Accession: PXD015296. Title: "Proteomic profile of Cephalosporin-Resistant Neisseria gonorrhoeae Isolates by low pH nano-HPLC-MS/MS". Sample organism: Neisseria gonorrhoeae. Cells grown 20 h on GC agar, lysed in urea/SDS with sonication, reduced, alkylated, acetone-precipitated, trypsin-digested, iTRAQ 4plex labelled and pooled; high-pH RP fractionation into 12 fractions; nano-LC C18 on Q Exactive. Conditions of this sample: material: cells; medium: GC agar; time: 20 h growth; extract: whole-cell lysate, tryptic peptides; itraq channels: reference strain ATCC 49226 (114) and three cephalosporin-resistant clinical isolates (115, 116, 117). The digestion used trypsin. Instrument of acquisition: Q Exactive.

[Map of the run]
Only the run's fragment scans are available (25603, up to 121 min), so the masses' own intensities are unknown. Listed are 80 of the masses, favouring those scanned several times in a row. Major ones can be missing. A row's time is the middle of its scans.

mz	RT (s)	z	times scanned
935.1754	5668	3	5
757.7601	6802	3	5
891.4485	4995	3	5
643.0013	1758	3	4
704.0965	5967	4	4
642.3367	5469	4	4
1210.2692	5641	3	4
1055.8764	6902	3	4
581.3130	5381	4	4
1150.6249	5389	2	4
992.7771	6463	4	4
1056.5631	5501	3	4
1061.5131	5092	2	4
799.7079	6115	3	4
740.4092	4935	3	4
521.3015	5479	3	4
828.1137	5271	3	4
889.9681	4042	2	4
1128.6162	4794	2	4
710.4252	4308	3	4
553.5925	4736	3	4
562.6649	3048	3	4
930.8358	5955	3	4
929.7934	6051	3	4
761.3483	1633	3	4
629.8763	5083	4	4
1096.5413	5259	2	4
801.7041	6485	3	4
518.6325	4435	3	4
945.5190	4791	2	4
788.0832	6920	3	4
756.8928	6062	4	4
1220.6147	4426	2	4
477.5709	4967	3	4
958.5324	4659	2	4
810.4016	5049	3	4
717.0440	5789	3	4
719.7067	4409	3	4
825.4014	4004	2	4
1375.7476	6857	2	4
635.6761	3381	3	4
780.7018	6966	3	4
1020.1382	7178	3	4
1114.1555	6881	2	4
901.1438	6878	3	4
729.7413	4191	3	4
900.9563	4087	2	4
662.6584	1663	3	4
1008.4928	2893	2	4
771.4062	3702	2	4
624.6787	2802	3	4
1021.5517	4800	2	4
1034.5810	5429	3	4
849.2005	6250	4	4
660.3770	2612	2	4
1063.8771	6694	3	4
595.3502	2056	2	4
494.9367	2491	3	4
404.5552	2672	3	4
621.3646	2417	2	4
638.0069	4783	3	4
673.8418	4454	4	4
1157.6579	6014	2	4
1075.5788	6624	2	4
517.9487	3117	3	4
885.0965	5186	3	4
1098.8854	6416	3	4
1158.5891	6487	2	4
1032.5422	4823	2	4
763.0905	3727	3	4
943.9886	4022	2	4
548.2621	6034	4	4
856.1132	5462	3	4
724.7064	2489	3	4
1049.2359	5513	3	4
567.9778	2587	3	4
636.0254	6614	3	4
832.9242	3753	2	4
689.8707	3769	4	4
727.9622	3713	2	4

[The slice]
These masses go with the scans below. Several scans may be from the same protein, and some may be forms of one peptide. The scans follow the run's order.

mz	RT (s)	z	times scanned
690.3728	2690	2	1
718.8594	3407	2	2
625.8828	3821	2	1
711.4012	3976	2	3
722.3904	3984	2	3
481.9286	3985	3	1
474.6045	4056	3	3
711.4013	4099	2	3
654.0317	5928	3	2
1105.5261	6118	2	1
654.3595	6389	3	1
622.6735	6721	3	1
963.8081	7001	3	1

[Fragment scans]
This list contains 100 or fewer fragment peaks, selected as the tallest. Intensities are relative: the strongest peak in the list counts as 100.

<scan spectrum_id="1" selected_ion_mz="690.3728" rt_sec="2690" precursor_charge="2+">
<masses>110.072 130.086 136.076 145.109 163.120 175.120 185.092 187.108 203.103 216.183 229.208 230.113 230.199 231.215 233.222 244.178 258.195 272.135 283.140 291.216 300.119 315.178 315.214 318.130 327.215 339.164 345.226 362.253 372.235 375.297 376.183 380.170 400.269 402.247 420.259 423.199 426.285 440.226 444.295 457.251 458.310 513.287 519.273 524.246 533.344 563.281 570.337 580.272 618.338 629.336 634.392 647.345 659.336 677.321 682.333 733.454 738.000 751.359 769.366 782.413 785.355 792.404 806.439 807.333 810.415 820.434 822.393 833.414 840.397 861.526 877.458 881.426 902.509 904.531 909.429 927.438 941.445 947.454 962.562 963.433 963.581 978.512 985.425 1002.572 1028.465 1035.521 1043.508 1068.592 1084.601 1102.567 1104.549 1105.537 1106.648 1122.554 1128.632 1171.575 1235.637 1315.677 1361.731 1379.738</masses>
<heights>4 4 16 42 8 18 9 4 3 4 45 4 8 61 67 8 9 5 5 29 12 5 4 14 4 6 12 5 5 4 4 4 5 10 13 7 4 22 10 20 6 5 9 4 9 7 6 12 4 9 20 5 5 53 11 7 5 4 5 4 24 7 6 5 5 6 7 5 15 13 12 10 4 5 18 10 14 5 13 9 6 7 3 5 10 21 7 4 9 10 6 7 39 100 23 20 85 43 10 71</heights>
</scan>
Candidate: (itraq4)-ISGTGSYLPANR, firm
Source protein: Beta-ketoacyl-[acyl-carrier-protein] synthase III (fabH, Q5F4X5)
Fragment assignments: [(136.076, "imm(Y)"), (145.109, "cleaved tag"), (175.120, "y1"), (230.199, "a1"), (258.195, "b1"), (272.135, "y2-NH3"), (283.140, "internal-PAN"), (327.215, "b2-H2O"), (345.226, "b2"), (402.247, "b3"), (440.226, "y4-NH3"), (457.251, "y4"), (570.337, "y5"), (629.336, "b6-H2O"), (647.345, "b6"), (782.413, "a7"), (792.404, "b7-H2O"), (810.415, "b7"), (820.434, "y7"), (877.458, "y8"), (978.512, "y9"), (1035.521, "y10"), (1104.549, "y11-H2O"), (1105.537, "y11-NH3"), (1122.554, "y11"), (1379.738, "precursor")]

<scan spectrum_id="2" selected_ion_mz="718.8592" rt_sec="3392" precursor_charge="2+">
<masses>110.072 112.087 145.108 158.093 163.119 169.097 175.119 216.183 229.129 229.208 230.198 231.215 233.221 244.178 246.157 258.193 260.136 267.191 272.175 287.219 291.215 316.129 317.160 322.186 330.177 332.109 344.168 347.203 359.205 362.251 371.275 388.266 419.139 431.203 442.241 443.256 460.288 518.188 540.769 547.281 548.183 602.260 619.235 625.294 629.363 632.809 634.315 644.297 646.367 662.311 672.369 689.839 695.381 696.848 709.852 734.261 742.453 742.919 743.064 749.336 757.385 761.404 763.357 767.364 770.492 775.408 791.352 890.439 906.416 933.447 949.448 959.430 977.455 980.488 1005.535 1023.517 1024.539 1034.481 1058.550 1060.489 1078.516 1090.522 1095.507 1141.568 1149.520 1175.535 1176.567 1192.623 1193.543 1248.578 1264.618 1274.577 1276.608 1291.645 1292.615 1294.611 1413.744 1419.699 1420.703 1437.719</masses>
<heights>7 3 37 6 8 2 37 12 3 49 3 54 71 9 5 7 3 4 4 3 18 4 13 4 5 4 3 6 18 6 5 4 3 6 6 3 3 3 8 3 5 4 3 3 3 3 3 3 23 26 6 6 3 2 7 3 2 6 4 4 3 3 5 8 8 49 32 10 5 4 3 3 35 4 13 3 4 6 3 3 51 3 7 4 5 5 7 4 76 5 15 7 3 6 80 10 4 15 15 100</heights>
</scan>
Candidate: (itraq4)-VDTSDEWITAR, firm
Source protein: Beta-ketoacyl-[acyl-carrier-protein] synthase III (fabH, Q5F4X5)
Fragment assignments: [(112.087, "imm(R-NH3)"), (145.108, "cleaved tag"), (158.093, "y1-NH3"), (175.119, "y1"), (216.183, "a1"), (229.129, "y2-NH3"), (244.178, "b1"), (246.157, "y2"), (330.177, "y3-NH3"), (332.109, "internal-SDE"), (347.203, "y3"), (359.205, "b2"), (419.139, "internal-DTSD"), (442.241, "b3-H2O"), (443.256, "y4-NH3"), (460.288, "y4"), (518.188, "internal-SDEW"), (547.281, "b4"), (634.315, "a5"), (644.297, "b5-H2O"), (646.367, "y5"), (662.311, "b5"), (709.852, "precursor-H2O 2+"), (763.357, "a6"), (775.408, "y6"), (791.352, "b6"), (890.439, "y7"), (959.430, "b7-H2O"), (1078.516, "y9"), (1090.522, "b8"), (1175.535, "y10-H2O"), (1193.543, "y10")]

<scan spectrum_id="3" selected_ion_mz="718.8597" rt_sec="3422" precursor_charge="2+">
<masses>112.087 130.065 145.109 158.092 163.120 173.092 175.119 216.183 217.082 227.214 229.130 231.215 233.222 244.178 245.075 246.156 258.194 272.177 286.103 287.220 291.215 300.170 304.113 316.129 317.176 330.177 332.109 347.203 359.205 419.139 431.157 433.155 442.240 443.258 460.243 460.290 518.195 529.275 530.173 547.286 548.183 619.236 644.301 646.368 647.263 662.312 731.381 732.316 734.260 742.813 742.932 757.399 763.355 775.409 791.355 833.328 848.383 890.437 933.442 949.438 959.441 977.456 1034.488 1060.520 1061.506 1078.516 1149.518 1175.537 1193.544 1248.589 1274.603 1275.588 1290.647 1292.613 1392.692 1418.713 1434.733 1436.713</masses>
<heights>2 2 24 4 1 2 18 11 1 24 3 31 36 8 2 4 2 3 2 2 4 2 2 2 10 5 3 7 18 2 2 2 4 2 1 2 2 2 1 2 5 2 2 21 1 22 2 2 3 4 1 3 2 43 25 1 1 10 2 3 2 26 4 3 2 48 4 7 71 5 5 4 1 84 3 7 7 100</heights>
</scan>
Same precursor as scan 2. The peaks in common include that scan's y2, y3, y4, y5, y6, y7, y9 and y10.
Candidate: (itraq4)-VDTSDEWITAR, firm
Source protein: Beta-ketoacyl-[acyl-carrier-protein] synthase III (fabH, Q5F4X5)
Fragment assignments: [(112.087, "imm(R-NH3)"), (145.109, "cleaved tag"), (158.092, "y1-NH3"), (173.092, "internal-TA"), (175.119, "y1"), (216.183, "a1"), (217.082, "internal-DT"), (229.130, "y2-NH3"), (244.178, "b1"), (245.075, "internal-DE"), (246.156, "y2"), (272.177, "internal-WI-CO"), (286.103, "internal-DTS-H2O"), (300.170, "internal-WI"), (304.113, "internal-DTS"), (316.129, "internal-EW"), (330.177, "y3-NH3"), (332.109, "internal-SDE"), (347.203, "y3"), (359.205, "b2"), (419.139, "internal-DTSD"), (431.157, "internal-DEW"), (433.155, "internal-TSDE"), (442.240, "b3-H2O"), (443.258, "y4-NH3"), (460.290, "y4"), (529.275, "b4-H2O"), (547.286, "b4"), (644.301, "b5-H2O"), (646.368, "y5"), (662.312, "b5"), (757.399, "y6-H2O"), (763.355, "a6"), (775.409, "y6"), (791.355, "b6"), (890.437, "y7"), (1078.516, "y9"), (1175.537, "y10-H2O"), (1193.544, "y10"), (1436.713, "precursor")]

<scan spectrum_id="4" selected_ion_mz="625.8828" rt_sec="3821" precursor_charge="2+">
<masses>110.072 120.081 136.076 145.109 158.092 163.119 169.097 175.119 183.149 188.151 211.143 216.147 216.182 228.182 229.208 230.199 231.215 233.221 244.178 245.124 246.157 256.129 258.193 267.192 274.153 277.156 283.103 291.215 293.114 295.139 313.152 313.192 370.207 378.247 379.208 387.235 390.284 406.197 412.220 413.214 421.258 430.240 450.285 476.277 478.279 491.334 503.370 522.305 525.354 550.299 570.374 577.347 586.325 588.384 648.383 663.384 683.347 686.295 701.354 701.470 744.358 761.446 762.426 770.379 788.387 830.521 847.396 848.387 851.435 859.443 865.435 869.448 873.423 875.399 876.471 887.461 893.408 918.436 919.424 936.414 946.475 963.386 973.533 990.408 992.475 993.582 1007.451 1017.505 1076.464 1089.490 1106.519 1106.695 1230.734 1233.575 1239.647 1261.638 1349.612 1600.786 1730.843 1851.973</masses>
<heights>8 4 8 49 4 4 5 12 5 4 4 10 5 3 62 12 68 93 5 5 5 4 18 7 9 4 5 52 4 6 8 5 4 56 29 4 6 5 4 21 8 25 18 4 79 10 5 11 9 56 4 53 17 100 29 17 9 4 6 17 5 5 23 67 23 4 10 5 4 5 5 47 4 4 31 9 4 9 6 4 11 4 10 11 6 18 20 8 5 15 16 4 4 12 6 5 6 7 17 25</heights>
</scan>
Candidate: (itraq4)-LYELPISK(itraq4), firm
Source protein: Phospho-2-dehydro-3-deoxyheptonate aldolase (aroG, A0AAQ1E7N1)
Fragment assignments: [(136.076, "imm(Y)"), (145.109, "cleaved tag"), (230.199, "a1"), (258.193, "b1"), (291.215, "y1"), (378.247, "y2"), (406.197, "internal-YEL"), (421.258, "b2"), (491.334, "y3"), (522.305, "a3"), (550.299, "b3"), (570.374, "y4-H2O"), (588.384, "y4"), (663.384, "b4"), (701.470, "y5"), (830.521, "y6"), (993.582, "y7")]

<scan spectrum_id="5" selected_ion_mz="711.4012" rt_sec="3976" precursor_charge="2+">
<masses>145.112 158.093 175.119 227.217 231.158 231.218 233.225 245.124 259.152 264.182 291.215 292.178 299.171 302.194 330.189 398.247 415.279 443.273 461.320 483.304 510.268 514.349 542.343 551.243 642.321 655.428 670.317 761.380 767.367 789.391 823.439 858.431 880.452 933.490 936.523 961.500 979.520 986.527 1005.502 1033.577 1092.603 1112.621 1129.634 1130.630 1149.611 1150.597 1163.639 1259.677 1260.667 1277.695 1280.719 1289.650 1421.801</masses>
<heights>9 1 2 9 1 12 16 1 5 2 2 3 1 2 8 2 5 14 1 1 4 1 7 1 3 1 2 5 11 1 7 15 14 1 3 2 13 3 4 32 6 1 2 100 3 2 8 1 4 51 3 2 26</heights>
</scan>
Candidate: (itraq4)-NALVIGAETFSR, good
Source protein: Beta-ketoacyl-[acyl-carrier-protein] synthase III (fabH, Q5F4X5)
Fragment assignments: [(158.093, "y1-NH3"), (175.119, "y1"), (231.158, "a1"), (245.124, "y2-NH3"), (259.152, "b1"), (302.194, "a2"), (330.189, "b2"), (415.279, "a3"), (443.273, "b3"), (510.268, "y4"), (514.349, "a4"), (542.343, "b4"), (655.428, "b5"), (767.367, "y7"), (880.452, "y8"), (979.520, "y9"), (1092.603, "y10"), (1163.639, "y11")]

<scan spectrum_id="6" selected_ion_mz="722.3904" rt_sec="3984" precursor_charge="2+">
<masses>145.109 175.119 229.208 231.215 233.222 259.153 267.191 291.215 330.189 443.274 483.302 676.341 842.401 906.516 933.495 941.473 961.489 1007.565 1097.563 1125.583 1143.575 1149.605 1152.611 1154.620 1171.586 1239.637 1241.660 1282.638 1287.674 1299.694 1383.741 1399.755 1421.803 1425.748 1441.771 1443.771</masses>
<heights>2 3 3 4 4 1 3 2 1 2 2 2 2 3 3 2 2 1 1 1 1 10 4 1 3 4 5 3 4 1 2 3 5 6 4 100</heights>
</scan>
Candidate: (itraq4)-NALVIGAETFSR + a sodium ion in place of a proton (+21.982 Da) (site open), tentative
Source protein: Beta-ketoacyl-[acyl-carrier-protein] synthase III (fabH, Q5F4X5), if the peptide is right
Fragment assignments: [(145.109, "cleaved tag"), (175.119, "y1"), (259.153, "b1"), (330.189, "b2"), (443.274, "b3"), (1097.563, "y10-NH3"), (1443.771, "precursor")]

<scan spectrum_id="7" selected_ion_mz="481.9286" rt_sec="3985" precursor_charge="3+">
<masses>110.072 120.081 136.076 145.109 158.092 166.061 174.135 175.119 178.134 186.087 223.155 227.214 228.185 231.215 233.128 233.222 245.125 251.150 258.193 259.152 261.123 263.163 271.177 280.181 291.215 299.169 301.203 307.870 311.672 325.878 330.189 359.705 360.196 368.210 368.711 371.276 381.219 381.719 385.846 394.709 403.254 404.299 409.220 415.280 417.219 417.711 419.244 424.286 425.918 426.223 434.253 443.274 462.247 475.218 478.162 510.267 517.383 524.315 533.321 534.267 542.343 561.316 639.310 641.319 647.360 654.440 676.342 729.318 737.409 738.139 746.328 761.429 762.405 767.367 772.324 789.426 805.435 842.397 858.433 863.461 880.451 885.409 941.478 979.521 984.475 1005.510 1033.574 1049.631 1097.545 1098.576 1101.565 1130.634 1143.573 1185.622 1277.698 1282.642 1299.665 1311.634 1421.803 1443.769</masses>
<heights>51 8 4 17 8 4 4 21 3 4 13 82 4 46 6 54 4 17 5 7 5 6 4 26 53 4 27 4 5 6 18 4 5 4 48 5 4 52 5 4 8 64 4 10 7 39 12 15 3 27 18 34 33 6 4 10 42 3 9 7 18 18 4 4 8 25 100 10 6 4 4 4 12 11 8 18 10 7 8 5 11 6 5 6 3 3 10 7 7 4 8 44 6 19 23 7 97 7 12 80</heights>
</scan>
Candidate: unassigned

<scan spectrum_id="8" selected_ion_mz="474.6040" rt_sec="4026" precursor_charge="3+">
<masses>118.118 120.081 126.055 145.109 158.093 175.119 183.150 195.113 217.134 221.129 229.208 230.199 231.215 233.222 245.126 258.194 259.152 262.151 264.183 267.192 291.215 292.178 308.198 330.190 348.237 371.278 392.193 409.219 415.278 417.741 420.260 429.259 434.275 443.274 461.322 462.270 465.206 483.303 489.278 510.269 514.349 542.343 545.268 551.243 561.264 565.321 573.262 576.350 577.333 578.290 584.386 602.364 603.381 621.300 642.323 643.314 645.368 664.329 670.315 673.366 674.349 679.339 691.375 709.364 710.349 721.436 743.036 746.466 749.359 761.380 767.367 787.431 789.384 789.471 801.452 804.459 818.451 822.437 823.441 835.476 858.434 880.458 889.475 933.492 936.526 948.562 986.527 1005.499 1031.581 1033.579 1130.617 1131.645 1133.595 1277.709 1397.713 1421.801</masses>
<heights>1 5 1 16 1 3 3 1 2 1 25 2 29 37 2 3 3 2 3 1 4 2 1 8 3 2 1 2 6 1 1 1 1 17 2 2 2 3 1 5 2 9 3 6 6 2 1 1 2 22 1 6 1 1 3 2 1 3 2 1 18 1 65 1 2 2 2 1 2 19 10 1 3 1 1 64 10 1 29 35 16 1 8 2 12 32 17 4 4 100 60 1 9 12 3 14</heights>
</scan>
The same neutral mass as scan 5, in a different charge state. The peaks in common include that scan's b1, b2, b3, b4, y1, y4, y7 and y8.
Candidate: (itraq4)-NALVIGAETFSR, good
Source protein: Beta-ketoacyl-[acyl-carrier-protein] synthase III (fabH, Q5F4X5)
Fragment assignments: [(120.081, "imm(F)"), (145.109, "cleaved tag"), (158.093, "y1-NH3"), (175.119, "y1"), (245.126, "y2-NH3"), (259.152, "b1"), (262.151, "y2"), (330.190, "b2"), (392.193, "y3-NH3"), (409.219, "y3"), (415.278, "a3"), (443.274, "b3"), (510.269, "y4"), (514.349, "a4"), (542.343, "b4"), (621.300, "y5-H2O"), (710.349, "y6"), (749.359, "y7-H2O"), (767.367, "y7"), (880.458, "y8")]

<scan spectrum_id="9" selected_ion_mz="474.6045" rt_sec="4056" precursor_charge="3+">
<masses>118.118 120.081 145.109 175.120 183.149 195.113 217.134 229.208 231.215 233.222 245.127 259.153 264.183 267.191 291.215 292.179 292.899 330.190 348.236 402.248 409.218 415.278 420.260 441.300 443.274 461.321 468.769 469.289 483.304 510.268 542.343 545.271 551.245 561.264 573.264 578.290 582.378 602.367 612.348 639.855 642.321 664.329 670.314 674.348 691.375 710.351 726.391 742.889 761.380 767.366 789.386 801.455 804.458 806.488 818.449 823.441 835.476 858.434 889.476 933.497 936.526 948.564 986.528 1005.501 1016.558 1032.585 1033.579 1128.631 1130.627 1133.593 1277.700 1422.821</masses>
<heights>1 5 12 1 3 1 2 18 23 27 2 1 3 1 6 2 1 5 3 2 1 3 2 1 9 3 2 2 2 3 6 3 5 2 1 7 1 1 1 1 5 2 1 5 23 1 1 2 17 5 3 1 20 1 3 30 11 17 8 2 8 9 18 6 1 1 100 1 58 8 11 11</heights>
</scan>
Same precursor as scan 8. Recurring here: scan 8's b2, b3, b4, y1, y3, y4, y6 and y7.
Candidate: (itraq4)-NALVIGAETFSR, good
Source protein: Beta-ketoacyl-[acyl-carrier-protein] synthase III (fabH, Q5F4X5)
Fragment assignments: [(120.081, "imm(F)"), (145.109, "cleaved tag"), (175.120, "y1"), (245.127, "y2-NH3"), (259.153, "b1"), (330.190, "b2"), (409.218, "y3"), (415.278, "a3"), (443.274, "b3"), (510.268, "y4"), (542.343, "b4"), (710.351, "y6"), (767.366, "y7")]

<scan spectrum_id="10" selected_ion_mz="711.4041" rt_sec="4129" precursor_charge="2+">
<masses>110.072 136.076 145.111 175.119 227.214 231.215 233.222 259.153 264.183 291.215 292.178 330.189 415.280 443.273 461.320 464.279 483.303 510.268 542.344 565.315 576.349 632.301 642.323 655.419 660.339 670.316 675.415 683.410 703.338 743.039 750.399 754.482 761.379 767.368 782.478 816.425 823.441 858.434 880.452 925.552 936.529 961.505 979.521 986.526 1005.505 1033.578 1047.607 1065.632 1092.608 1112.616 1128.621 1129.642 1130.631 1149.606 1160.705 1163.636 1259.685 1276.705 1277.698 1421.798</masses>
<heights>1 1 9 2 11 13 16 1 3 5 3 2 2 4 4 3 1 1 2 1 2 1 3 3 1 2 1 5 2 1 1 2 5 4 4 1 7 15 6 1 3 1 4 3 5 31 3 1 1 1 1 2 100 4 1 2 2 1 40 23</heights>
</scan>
The same neutral mass as scan 9, in a different charge state. The peaks in common include scan 9's b1, b2, b3, b4, y1, y4 and y7.
Candidate: (itraq4)-NALVIGAETFSR, good
Source protein: Beta-ketoacyl-[acyl-carrier-protein] synthase III (fabH, Q5F4X5)
Fragment assignments: [(145.111, "cleaved tag"), (175.119, "y1"), (259.153, "b1"), (330.189, "b2"), (415.280, "a3"), (443.273, "b3"), (510.268, "y4"), (542.344, "b4"), (655.419, "b5"), (767.368, "y7"), (880.452, "y8"), (961.505, "y9-H2O"), (979.521, "y9"), (1092.608, "y10"), (1163.636, "y11")]

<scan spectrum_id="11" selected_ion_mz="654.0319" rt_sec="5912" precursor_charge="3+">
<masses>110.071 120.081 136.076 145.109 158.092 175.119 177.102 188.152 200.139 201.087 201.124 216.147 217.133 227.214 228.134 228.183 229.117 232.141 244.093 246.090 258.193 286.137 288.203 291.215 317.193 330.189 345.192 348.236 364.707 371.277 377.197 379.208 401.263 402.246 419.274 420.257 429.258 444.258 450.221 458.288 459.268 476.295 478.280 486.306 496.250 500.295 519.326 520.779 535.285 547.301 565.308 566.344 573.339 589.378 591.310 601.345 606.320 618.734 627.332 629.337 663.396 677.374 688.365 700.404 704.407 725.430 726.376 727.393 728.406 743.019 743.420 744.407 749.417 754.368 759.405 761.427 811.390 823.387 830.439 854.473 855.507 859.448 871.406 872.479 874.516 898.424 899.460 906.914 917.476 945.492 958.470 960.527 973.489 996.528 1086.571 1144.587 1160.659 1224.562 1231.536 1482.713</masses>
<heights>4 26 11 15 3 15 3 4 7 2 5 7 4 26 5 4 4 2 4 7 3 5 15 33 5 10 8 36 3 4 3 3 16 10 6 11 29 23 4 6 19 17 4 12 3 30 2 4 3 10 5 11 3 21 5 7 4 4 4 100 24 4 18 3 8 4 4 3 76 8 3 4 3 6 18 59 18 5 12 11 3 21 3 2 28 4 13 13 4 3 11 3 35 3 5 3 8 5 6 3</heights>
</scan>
Candidate: (itraq4)-ANVAEVMNIIGDIQGK(itraq4), firm
Source protein: Ribose-phosphate pyrophosphokinase (prs, Q5F9F5)
Fragment assignments: [(145.109, "cleaved tag"), (188.152, "a1"), (200.139, "internal-NI-CO"), (201.087, "internal-AE"), (201.124, "internal-EV-CO"), (216.147, "b1"), (228.134, "internal-NI"), (229.117, "internal-EV"), (246.090, "internal-MN"), (286.137, "internal-IGD"), (291.215, "y1"), (330.189, "b2"), (348.236, "y2"), (401.263, "a3"), (429.258, "b3"), (458.288, "y3-H2O"), (459.268, "y3-NH3"), (476.295, "y3"), (500.295, "b4"), (589.378, "y4"), (601.345, "a5"), (629.337, "b5"), (704.407, "y5"), (728.406, "b6"), (743.420, "y6-H2O"), (744.407, "y6-NH3"), (761.427, "y6"), (859.448, "b7"), (874.516, "y7"), (945.492, "a8"), (973.489, "b8"), (1086.571, "b9")]

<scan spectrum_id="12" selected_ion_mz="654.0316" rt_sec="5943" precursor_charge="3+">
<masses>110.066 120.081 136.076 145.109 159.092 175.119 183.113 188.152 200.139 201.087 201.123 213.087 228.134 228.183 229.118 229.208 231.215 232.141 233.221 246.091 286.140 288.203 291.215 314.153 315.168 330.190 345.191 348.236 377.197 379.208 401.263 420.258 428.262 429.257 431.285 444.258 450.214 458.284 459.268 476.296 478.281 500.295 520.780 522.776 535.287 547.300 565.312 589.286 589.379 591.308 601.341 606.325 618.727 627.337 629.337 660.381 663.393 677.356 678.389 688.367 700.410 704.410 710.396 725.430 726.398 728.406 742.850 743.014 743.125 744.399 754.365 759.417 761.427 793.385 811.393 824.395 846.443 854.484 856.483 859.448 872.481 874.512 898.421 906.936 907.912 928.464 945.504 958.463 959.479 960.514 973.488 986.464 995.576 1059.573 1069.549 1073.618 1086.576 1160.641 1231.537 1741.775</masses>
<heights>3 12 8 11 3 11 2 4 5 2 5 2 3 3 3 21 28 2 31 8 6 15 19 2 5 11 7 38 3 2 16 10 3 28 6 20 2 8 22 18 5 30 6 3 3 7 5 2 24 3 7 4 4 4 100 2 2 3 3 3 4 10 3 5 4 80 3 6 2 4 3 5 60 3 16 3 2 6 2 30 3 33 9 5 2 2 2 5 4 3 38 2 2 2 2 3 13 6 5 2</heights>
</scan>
The same precursor as scan 11. Recurring here: scan 11's b9, y1, y2, y3, y4, y5, y6 and y7.
Candidate: (itraq4)-ANVAEVMNIIGDIQGK(itraq4), firm
Source protein: Ribose-phosphate pyrophosphokinase (prs, Q5F9F5)
Fragment assignments: [(145.109, "cleaved tag"), (188.152, "a1"), (200.139, "internal-NI-CO"), (201.087, "internal-AE"), (201.123, "internal-EV-CO"), (228.134, "internal-NI"), (229.118, "internal-EV"), (246.091, "internal-MN"), (286.140, "internal-IGD"), (291.215, "y1"), (330.190, "b2"), (348.236, "y2"), (401.263, "a3"), (429.257, "b3"), (458.284, "y3-H2O"), (459.268, "y3-NH3"), (476.296, "y3"), (500.295, "b4"), (589.379, "y4"), (601.341, "a5"), (629.337, "b5"), (700.410, "a6"), (704.410, "y5"), (710.396, "b6-H2O"), (728.406, "b6"), (744.399, "y6-NH3"), (761.427, "y6"), (859.448, "b7"), (874.512, "y7"), (973.488, "b8"), (1069.549, "b9-NH3"), (1086.576, "b9")]

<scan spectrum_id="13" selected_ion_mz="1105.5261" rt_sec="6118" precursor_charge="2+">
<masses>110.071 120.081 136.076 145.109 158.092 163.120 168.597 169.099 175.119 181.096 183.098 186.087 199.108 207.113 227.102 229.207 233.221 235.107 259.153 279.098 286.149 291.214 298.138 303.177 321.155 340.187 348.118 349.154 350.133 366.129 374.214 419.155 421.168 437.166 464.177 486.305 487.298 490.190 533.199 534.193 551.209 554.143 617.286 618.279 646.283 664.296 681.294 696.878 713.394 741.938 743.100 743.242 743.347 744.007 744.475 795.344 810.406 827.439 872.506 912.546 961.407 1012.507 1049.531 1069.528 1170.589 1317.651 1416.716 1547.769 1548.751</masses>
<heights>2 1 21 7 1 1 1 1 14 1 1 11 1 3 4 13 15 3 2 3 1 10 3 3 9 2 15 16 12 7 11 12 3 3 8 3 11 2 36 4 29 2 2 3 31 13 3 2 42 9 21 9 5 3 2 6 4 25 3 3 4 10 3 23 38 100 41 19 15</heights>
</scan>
Candidate: (ac)-AAYDSLMVFTGNANPELAQR, firm
Source protein: Ribose-phosphate pyrophosphokinase (prs, Q5F9F5)
Fragment assignments: [(120.081, "imm(F)"), (136.076, "imm(Y)"), (158.092, "y1-NH3"), (175.119, "y1"), (186.087, "internal-NA"), (199.108, "internal-PE-CO"), (207.113, "internal-AY-CO"), (227.102, "internal-PE"), (235.107, "internal-AY"), (279.098, "internal-YD"), (286.149, "y2-NH3"), (303.177, "y2"), (340.187, "internal-PEL"), (348.118, "internal-YDS-H2O"), (350.133, "internal-AYD"), (366.129, "internal-YDS"), (374.214, "y3"), (437.166, "internal-AYDS"), (487.298, "y4"), (713.394, "y6"), (810.406, "y7-NH3"), (827.439, "y7"), (1012.507, "y9"), (1069.528, "y10"), (1170.589, "y11"), (1317.651, "y12"), (1416.716, "y13"), (1547.769, "y14")]

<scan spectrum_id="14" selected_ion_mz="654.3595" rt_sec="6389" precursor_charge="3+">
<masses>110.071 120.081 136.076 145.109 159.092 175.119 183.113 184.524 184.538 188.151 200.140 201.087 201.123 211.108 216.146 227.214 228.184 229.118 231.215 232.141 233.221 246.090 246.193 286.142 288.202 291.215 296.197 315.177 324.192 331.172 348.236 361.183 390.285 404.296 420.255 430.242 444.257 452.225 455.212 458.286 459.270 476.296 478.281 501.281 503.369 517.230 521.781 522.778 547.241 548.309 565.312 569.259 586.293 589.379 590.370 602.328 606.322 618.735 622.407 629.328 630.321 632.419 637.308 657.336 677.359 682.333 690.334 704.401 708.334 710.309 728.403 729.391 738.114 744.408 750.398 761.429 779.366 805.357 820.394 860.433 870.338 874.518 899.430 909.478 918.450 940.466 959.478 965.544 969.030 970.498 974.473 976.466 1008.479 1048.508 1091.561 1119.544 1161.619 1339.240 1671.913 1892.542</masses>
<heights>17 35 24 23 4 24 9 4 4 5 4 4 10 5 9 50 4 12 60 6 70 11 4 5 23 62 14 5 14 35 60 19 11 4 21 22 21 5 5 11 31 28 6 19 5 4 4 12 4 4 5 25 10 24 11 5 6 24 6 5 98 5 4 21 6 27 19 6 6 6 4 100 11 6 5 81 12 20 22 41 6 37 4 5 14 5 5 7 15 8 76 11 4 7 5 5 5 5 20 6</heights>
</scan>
Against scan 11, the neutral mass is about 0.98 Da heavier. Shared peaks include scan 11's b1, y1, y2, y3, y4, y5, y6 and y7. Moved by the same mass: that scan's b2 to 331.172, b3 to 430.242, b4 to 501.281, b5 to 630.321, b6 to 729.391.
Candidate: (itraq4)-AN(deam)VAEVMNIIGDIQGK(itraq4), firm
Source protein: Ribose-phosphate pyrophosphokinase (prs, Q5F9F5)
Fragment assignments: [(145.109, "cleaved tag"), (188.151, "a1"), (201.087, "internal-AE"), (201.123, "internal-EV-CO"), (211.108, "internal-EV-H2O"), (216.146, "b1"), (229.118, "internal-EV"), (246.090, "internal-MN"), (286.142, "internal-N(deam)VA"), (291.215, "y1"), (331.172, "b2"), (348.236, "y2"), (430.242, "b3"), (458.286, "y3-H2O"), (459.270, "y3-NH3"), (476.296, "y3"), (501.281, "b4"), (589.379, "y4"), (602.328, "a5"), (630.321, "b5"), (704.401, "y5"), (729.391, "b6"), (761.429, "y6"), (860.433, "b7"), (874.518, "y7"), (974.473, "b8")]

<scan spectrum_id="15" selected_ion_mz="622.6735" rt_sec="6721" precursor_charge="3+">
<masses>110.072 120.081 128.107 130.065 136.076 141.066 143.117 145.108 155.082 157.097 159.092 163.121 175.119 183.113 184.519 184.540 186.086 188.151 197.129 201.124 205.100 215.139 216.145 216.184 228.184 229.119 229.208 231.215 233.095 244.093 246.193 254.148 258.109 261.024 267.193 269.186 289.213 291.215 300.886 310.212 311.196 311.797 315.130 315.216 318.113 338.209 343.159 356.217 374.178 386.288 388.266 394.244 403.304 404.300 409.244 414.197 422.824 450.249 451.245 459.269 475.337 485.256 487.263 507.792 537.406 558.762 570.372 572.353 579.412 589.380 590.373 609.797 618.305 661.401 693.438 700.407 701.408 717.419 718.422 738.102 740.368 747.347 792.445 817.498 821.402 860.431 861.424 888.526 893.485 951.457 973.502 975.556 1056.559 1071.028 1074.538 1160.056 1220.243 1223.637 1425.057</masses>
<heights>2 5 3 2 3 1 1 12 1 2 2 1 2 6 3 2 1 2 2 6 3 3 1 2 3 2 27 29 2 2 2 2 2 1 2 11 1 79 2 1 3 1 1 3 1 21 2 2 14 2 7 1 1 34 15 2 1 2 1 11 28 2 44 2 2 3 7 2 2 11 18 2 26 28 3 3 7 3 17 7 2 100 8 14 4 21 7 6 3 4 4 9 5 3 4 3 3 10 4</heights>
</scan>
Candidate: (itraq4)-DNLMEILTMADALK(itraq4), firm
Source protein: Ribose-phosphate pyrophosphokinase (prs, Q5F9F5)
Fragment assignments: [(145.108, "cleaved tag"), (197.129, "internal-LT-H2O"), (205.100, "internal-TM-CO"), (215.139, "internal-LT"), (233.095, "internal-TM"), (258.109, "internal-ADA"), (291.215, "y1"), (318.113, "internal-MAD"), (338.209, "internal-EIL-H2O"), (356.217, "internal-EIL"), (374.178, "b2"), (386.288, "y2-H2O"), (404.300, "y2"), (459.269, "a3"), (475.337, "y3"), (487.263, "b3"), (572.353, "y4-H2O"), (618.305, "b4"), (661.401, "y5"), (747.347, "b5"), (792.445, "y6"), (860.431, "b6"), (893.485, "y7"), (1056.559, "b8-H2O")]

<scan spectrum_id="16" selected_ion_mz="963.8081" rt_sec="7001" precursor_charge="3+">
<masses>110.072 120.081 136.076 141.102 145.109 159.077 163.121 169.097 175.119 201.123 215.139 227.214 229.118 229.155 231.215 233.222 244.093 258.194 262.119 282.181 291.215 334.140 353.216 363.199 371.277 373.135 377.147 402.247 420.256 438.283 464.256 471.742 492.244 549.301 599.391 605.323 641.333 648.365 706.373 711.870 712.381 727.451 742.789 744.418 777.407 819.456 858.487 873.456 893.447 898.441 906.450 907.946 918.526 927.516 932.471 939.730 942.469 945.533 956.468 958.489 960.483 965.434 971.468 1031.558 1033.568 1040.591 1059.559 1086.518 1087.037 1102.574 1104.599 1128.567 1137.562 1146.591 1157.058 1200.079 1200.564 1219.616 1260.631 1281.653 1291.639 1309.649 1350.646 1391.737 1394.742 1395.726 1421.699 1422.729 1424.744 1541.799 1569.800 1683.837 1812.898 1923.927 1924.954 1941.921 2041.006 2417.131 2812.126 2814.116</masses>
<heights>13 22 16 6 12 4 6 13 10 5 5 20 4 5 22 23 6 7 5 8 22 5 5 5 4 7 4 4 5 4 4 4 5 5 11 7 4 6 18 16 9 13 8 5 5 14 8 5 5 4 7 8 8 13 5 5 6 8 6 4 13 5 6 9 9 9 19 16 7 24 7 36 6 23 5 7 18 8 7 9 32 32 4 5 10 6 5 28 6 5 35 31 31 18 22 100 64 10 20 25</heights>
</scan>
Candidate: (itraq4)-RISNEESVSYLFNEEVMTGSMLLP, firm
Source protein: Ribose-phosphate pyrophosphokinase (prs, Q5F9F5)
Fragment assignments: [(120.081, "imm(F)"), (136.076, "imm(Y)"), (145.109, "cleaved tag"), (159.077, "internal-TG"), (201.123, "internal-IS"), (229.118, "internal-EV"), (229.155, "y2"), (244.093, "internal-NE"), (262.119, "internal-FN"), (373.135, "internal-NEE"), (377.147, "internal-MTGS"), (471.742, "b7-H2O 2+"), (711.870, "b11 2+"), (744.418, "b5"), (873.456, "b6"), (898.441, "b14-NH3 2+"), (942.469, "b7-H2O"), (960.483, "b7"), (971.468, "b15 2+"), (1031.558, "a8"), (1059.559, "b8"), (1086.518, "b17 2+"), (1128.567, "b9-H2O"), (1146.591, "b9"), (1157.058, "b19-NH3 2+"), (1200.079, "b20-H2O 2+"), (1200.564, "b20-NH3 2+"), (1281.653, "a10"), (1291.639, "b10-H2O"), (1309.649, "b10"), (1394.742, "a11"), (1422.729, "b11"), (1541.799, "a12"), (1569.800, "b12"), (1683.837, "b13"), (1812.898, "b14"), (1923.927, "b15-H2O"), (1941.921, "b15"), (2041.006, "b16"), (2417.131, "b20")]

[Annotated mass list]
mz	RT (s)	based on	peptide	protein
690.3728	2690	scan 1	(itraq4)-ISGTGSYLPANR	fabH
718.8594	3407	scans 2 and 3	(itraq4)-VDTSDEWITAR	fabH
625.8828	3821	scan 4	(itraq4)-LYELPISK(itraq4)	aroG
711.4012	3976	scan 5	(itraq4)-NALVIGAETFSR	fabH
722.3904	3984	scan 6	(itraq4)-NALVIGAETFSR, carrying a sodium ion in place of a proton (+21.982 Da) at an undetermined site (only a guess)	fabH, if the peptide is right
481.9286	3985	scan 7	unlabelled	-
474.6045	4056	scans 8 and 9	(itraq4)-NALVIGAETFSR	fabH
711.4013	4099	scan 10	(itraq4)-NALVIGAETFSR	fabH
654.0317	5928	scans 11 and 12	(itraq4)-ANVAEVMNIIGDIQGK(itraq4)	prs
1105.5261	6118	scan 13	(ac)-AAYDSLMVFTGNANPELAQR	prs
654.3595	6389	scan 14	(itraq4)-AN(deam)VAEVMNIIGDIQGK(itraq4)	prs
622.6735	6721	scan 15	(itraq4)-DNLMEILTMADALK(itraq4)	prs
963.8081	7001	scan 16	(itraq4)-RISNEESVSYLFNEEVMTGSMLLP	prs

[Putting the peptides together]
- Scans 1, 2, 3, 5, 8, 9 and 10: 3 peptides of Beta-ketoacyl-[acyl-carrier-protein] synthase III (fabH, Q5F4X5). These scans cover residues 6-17, 27-37 and 135-146 of its 320 residues. Scan 6 may belong here too.
- Scans 11, 12, 13, 14, 15 and 16: 4 peptides of Ribose-phosphate pyrophosphokinase (prs, Q5F9F5). These scans cover residues 2-21, 68-81, 201-216 and 304-327 of its 327 residues.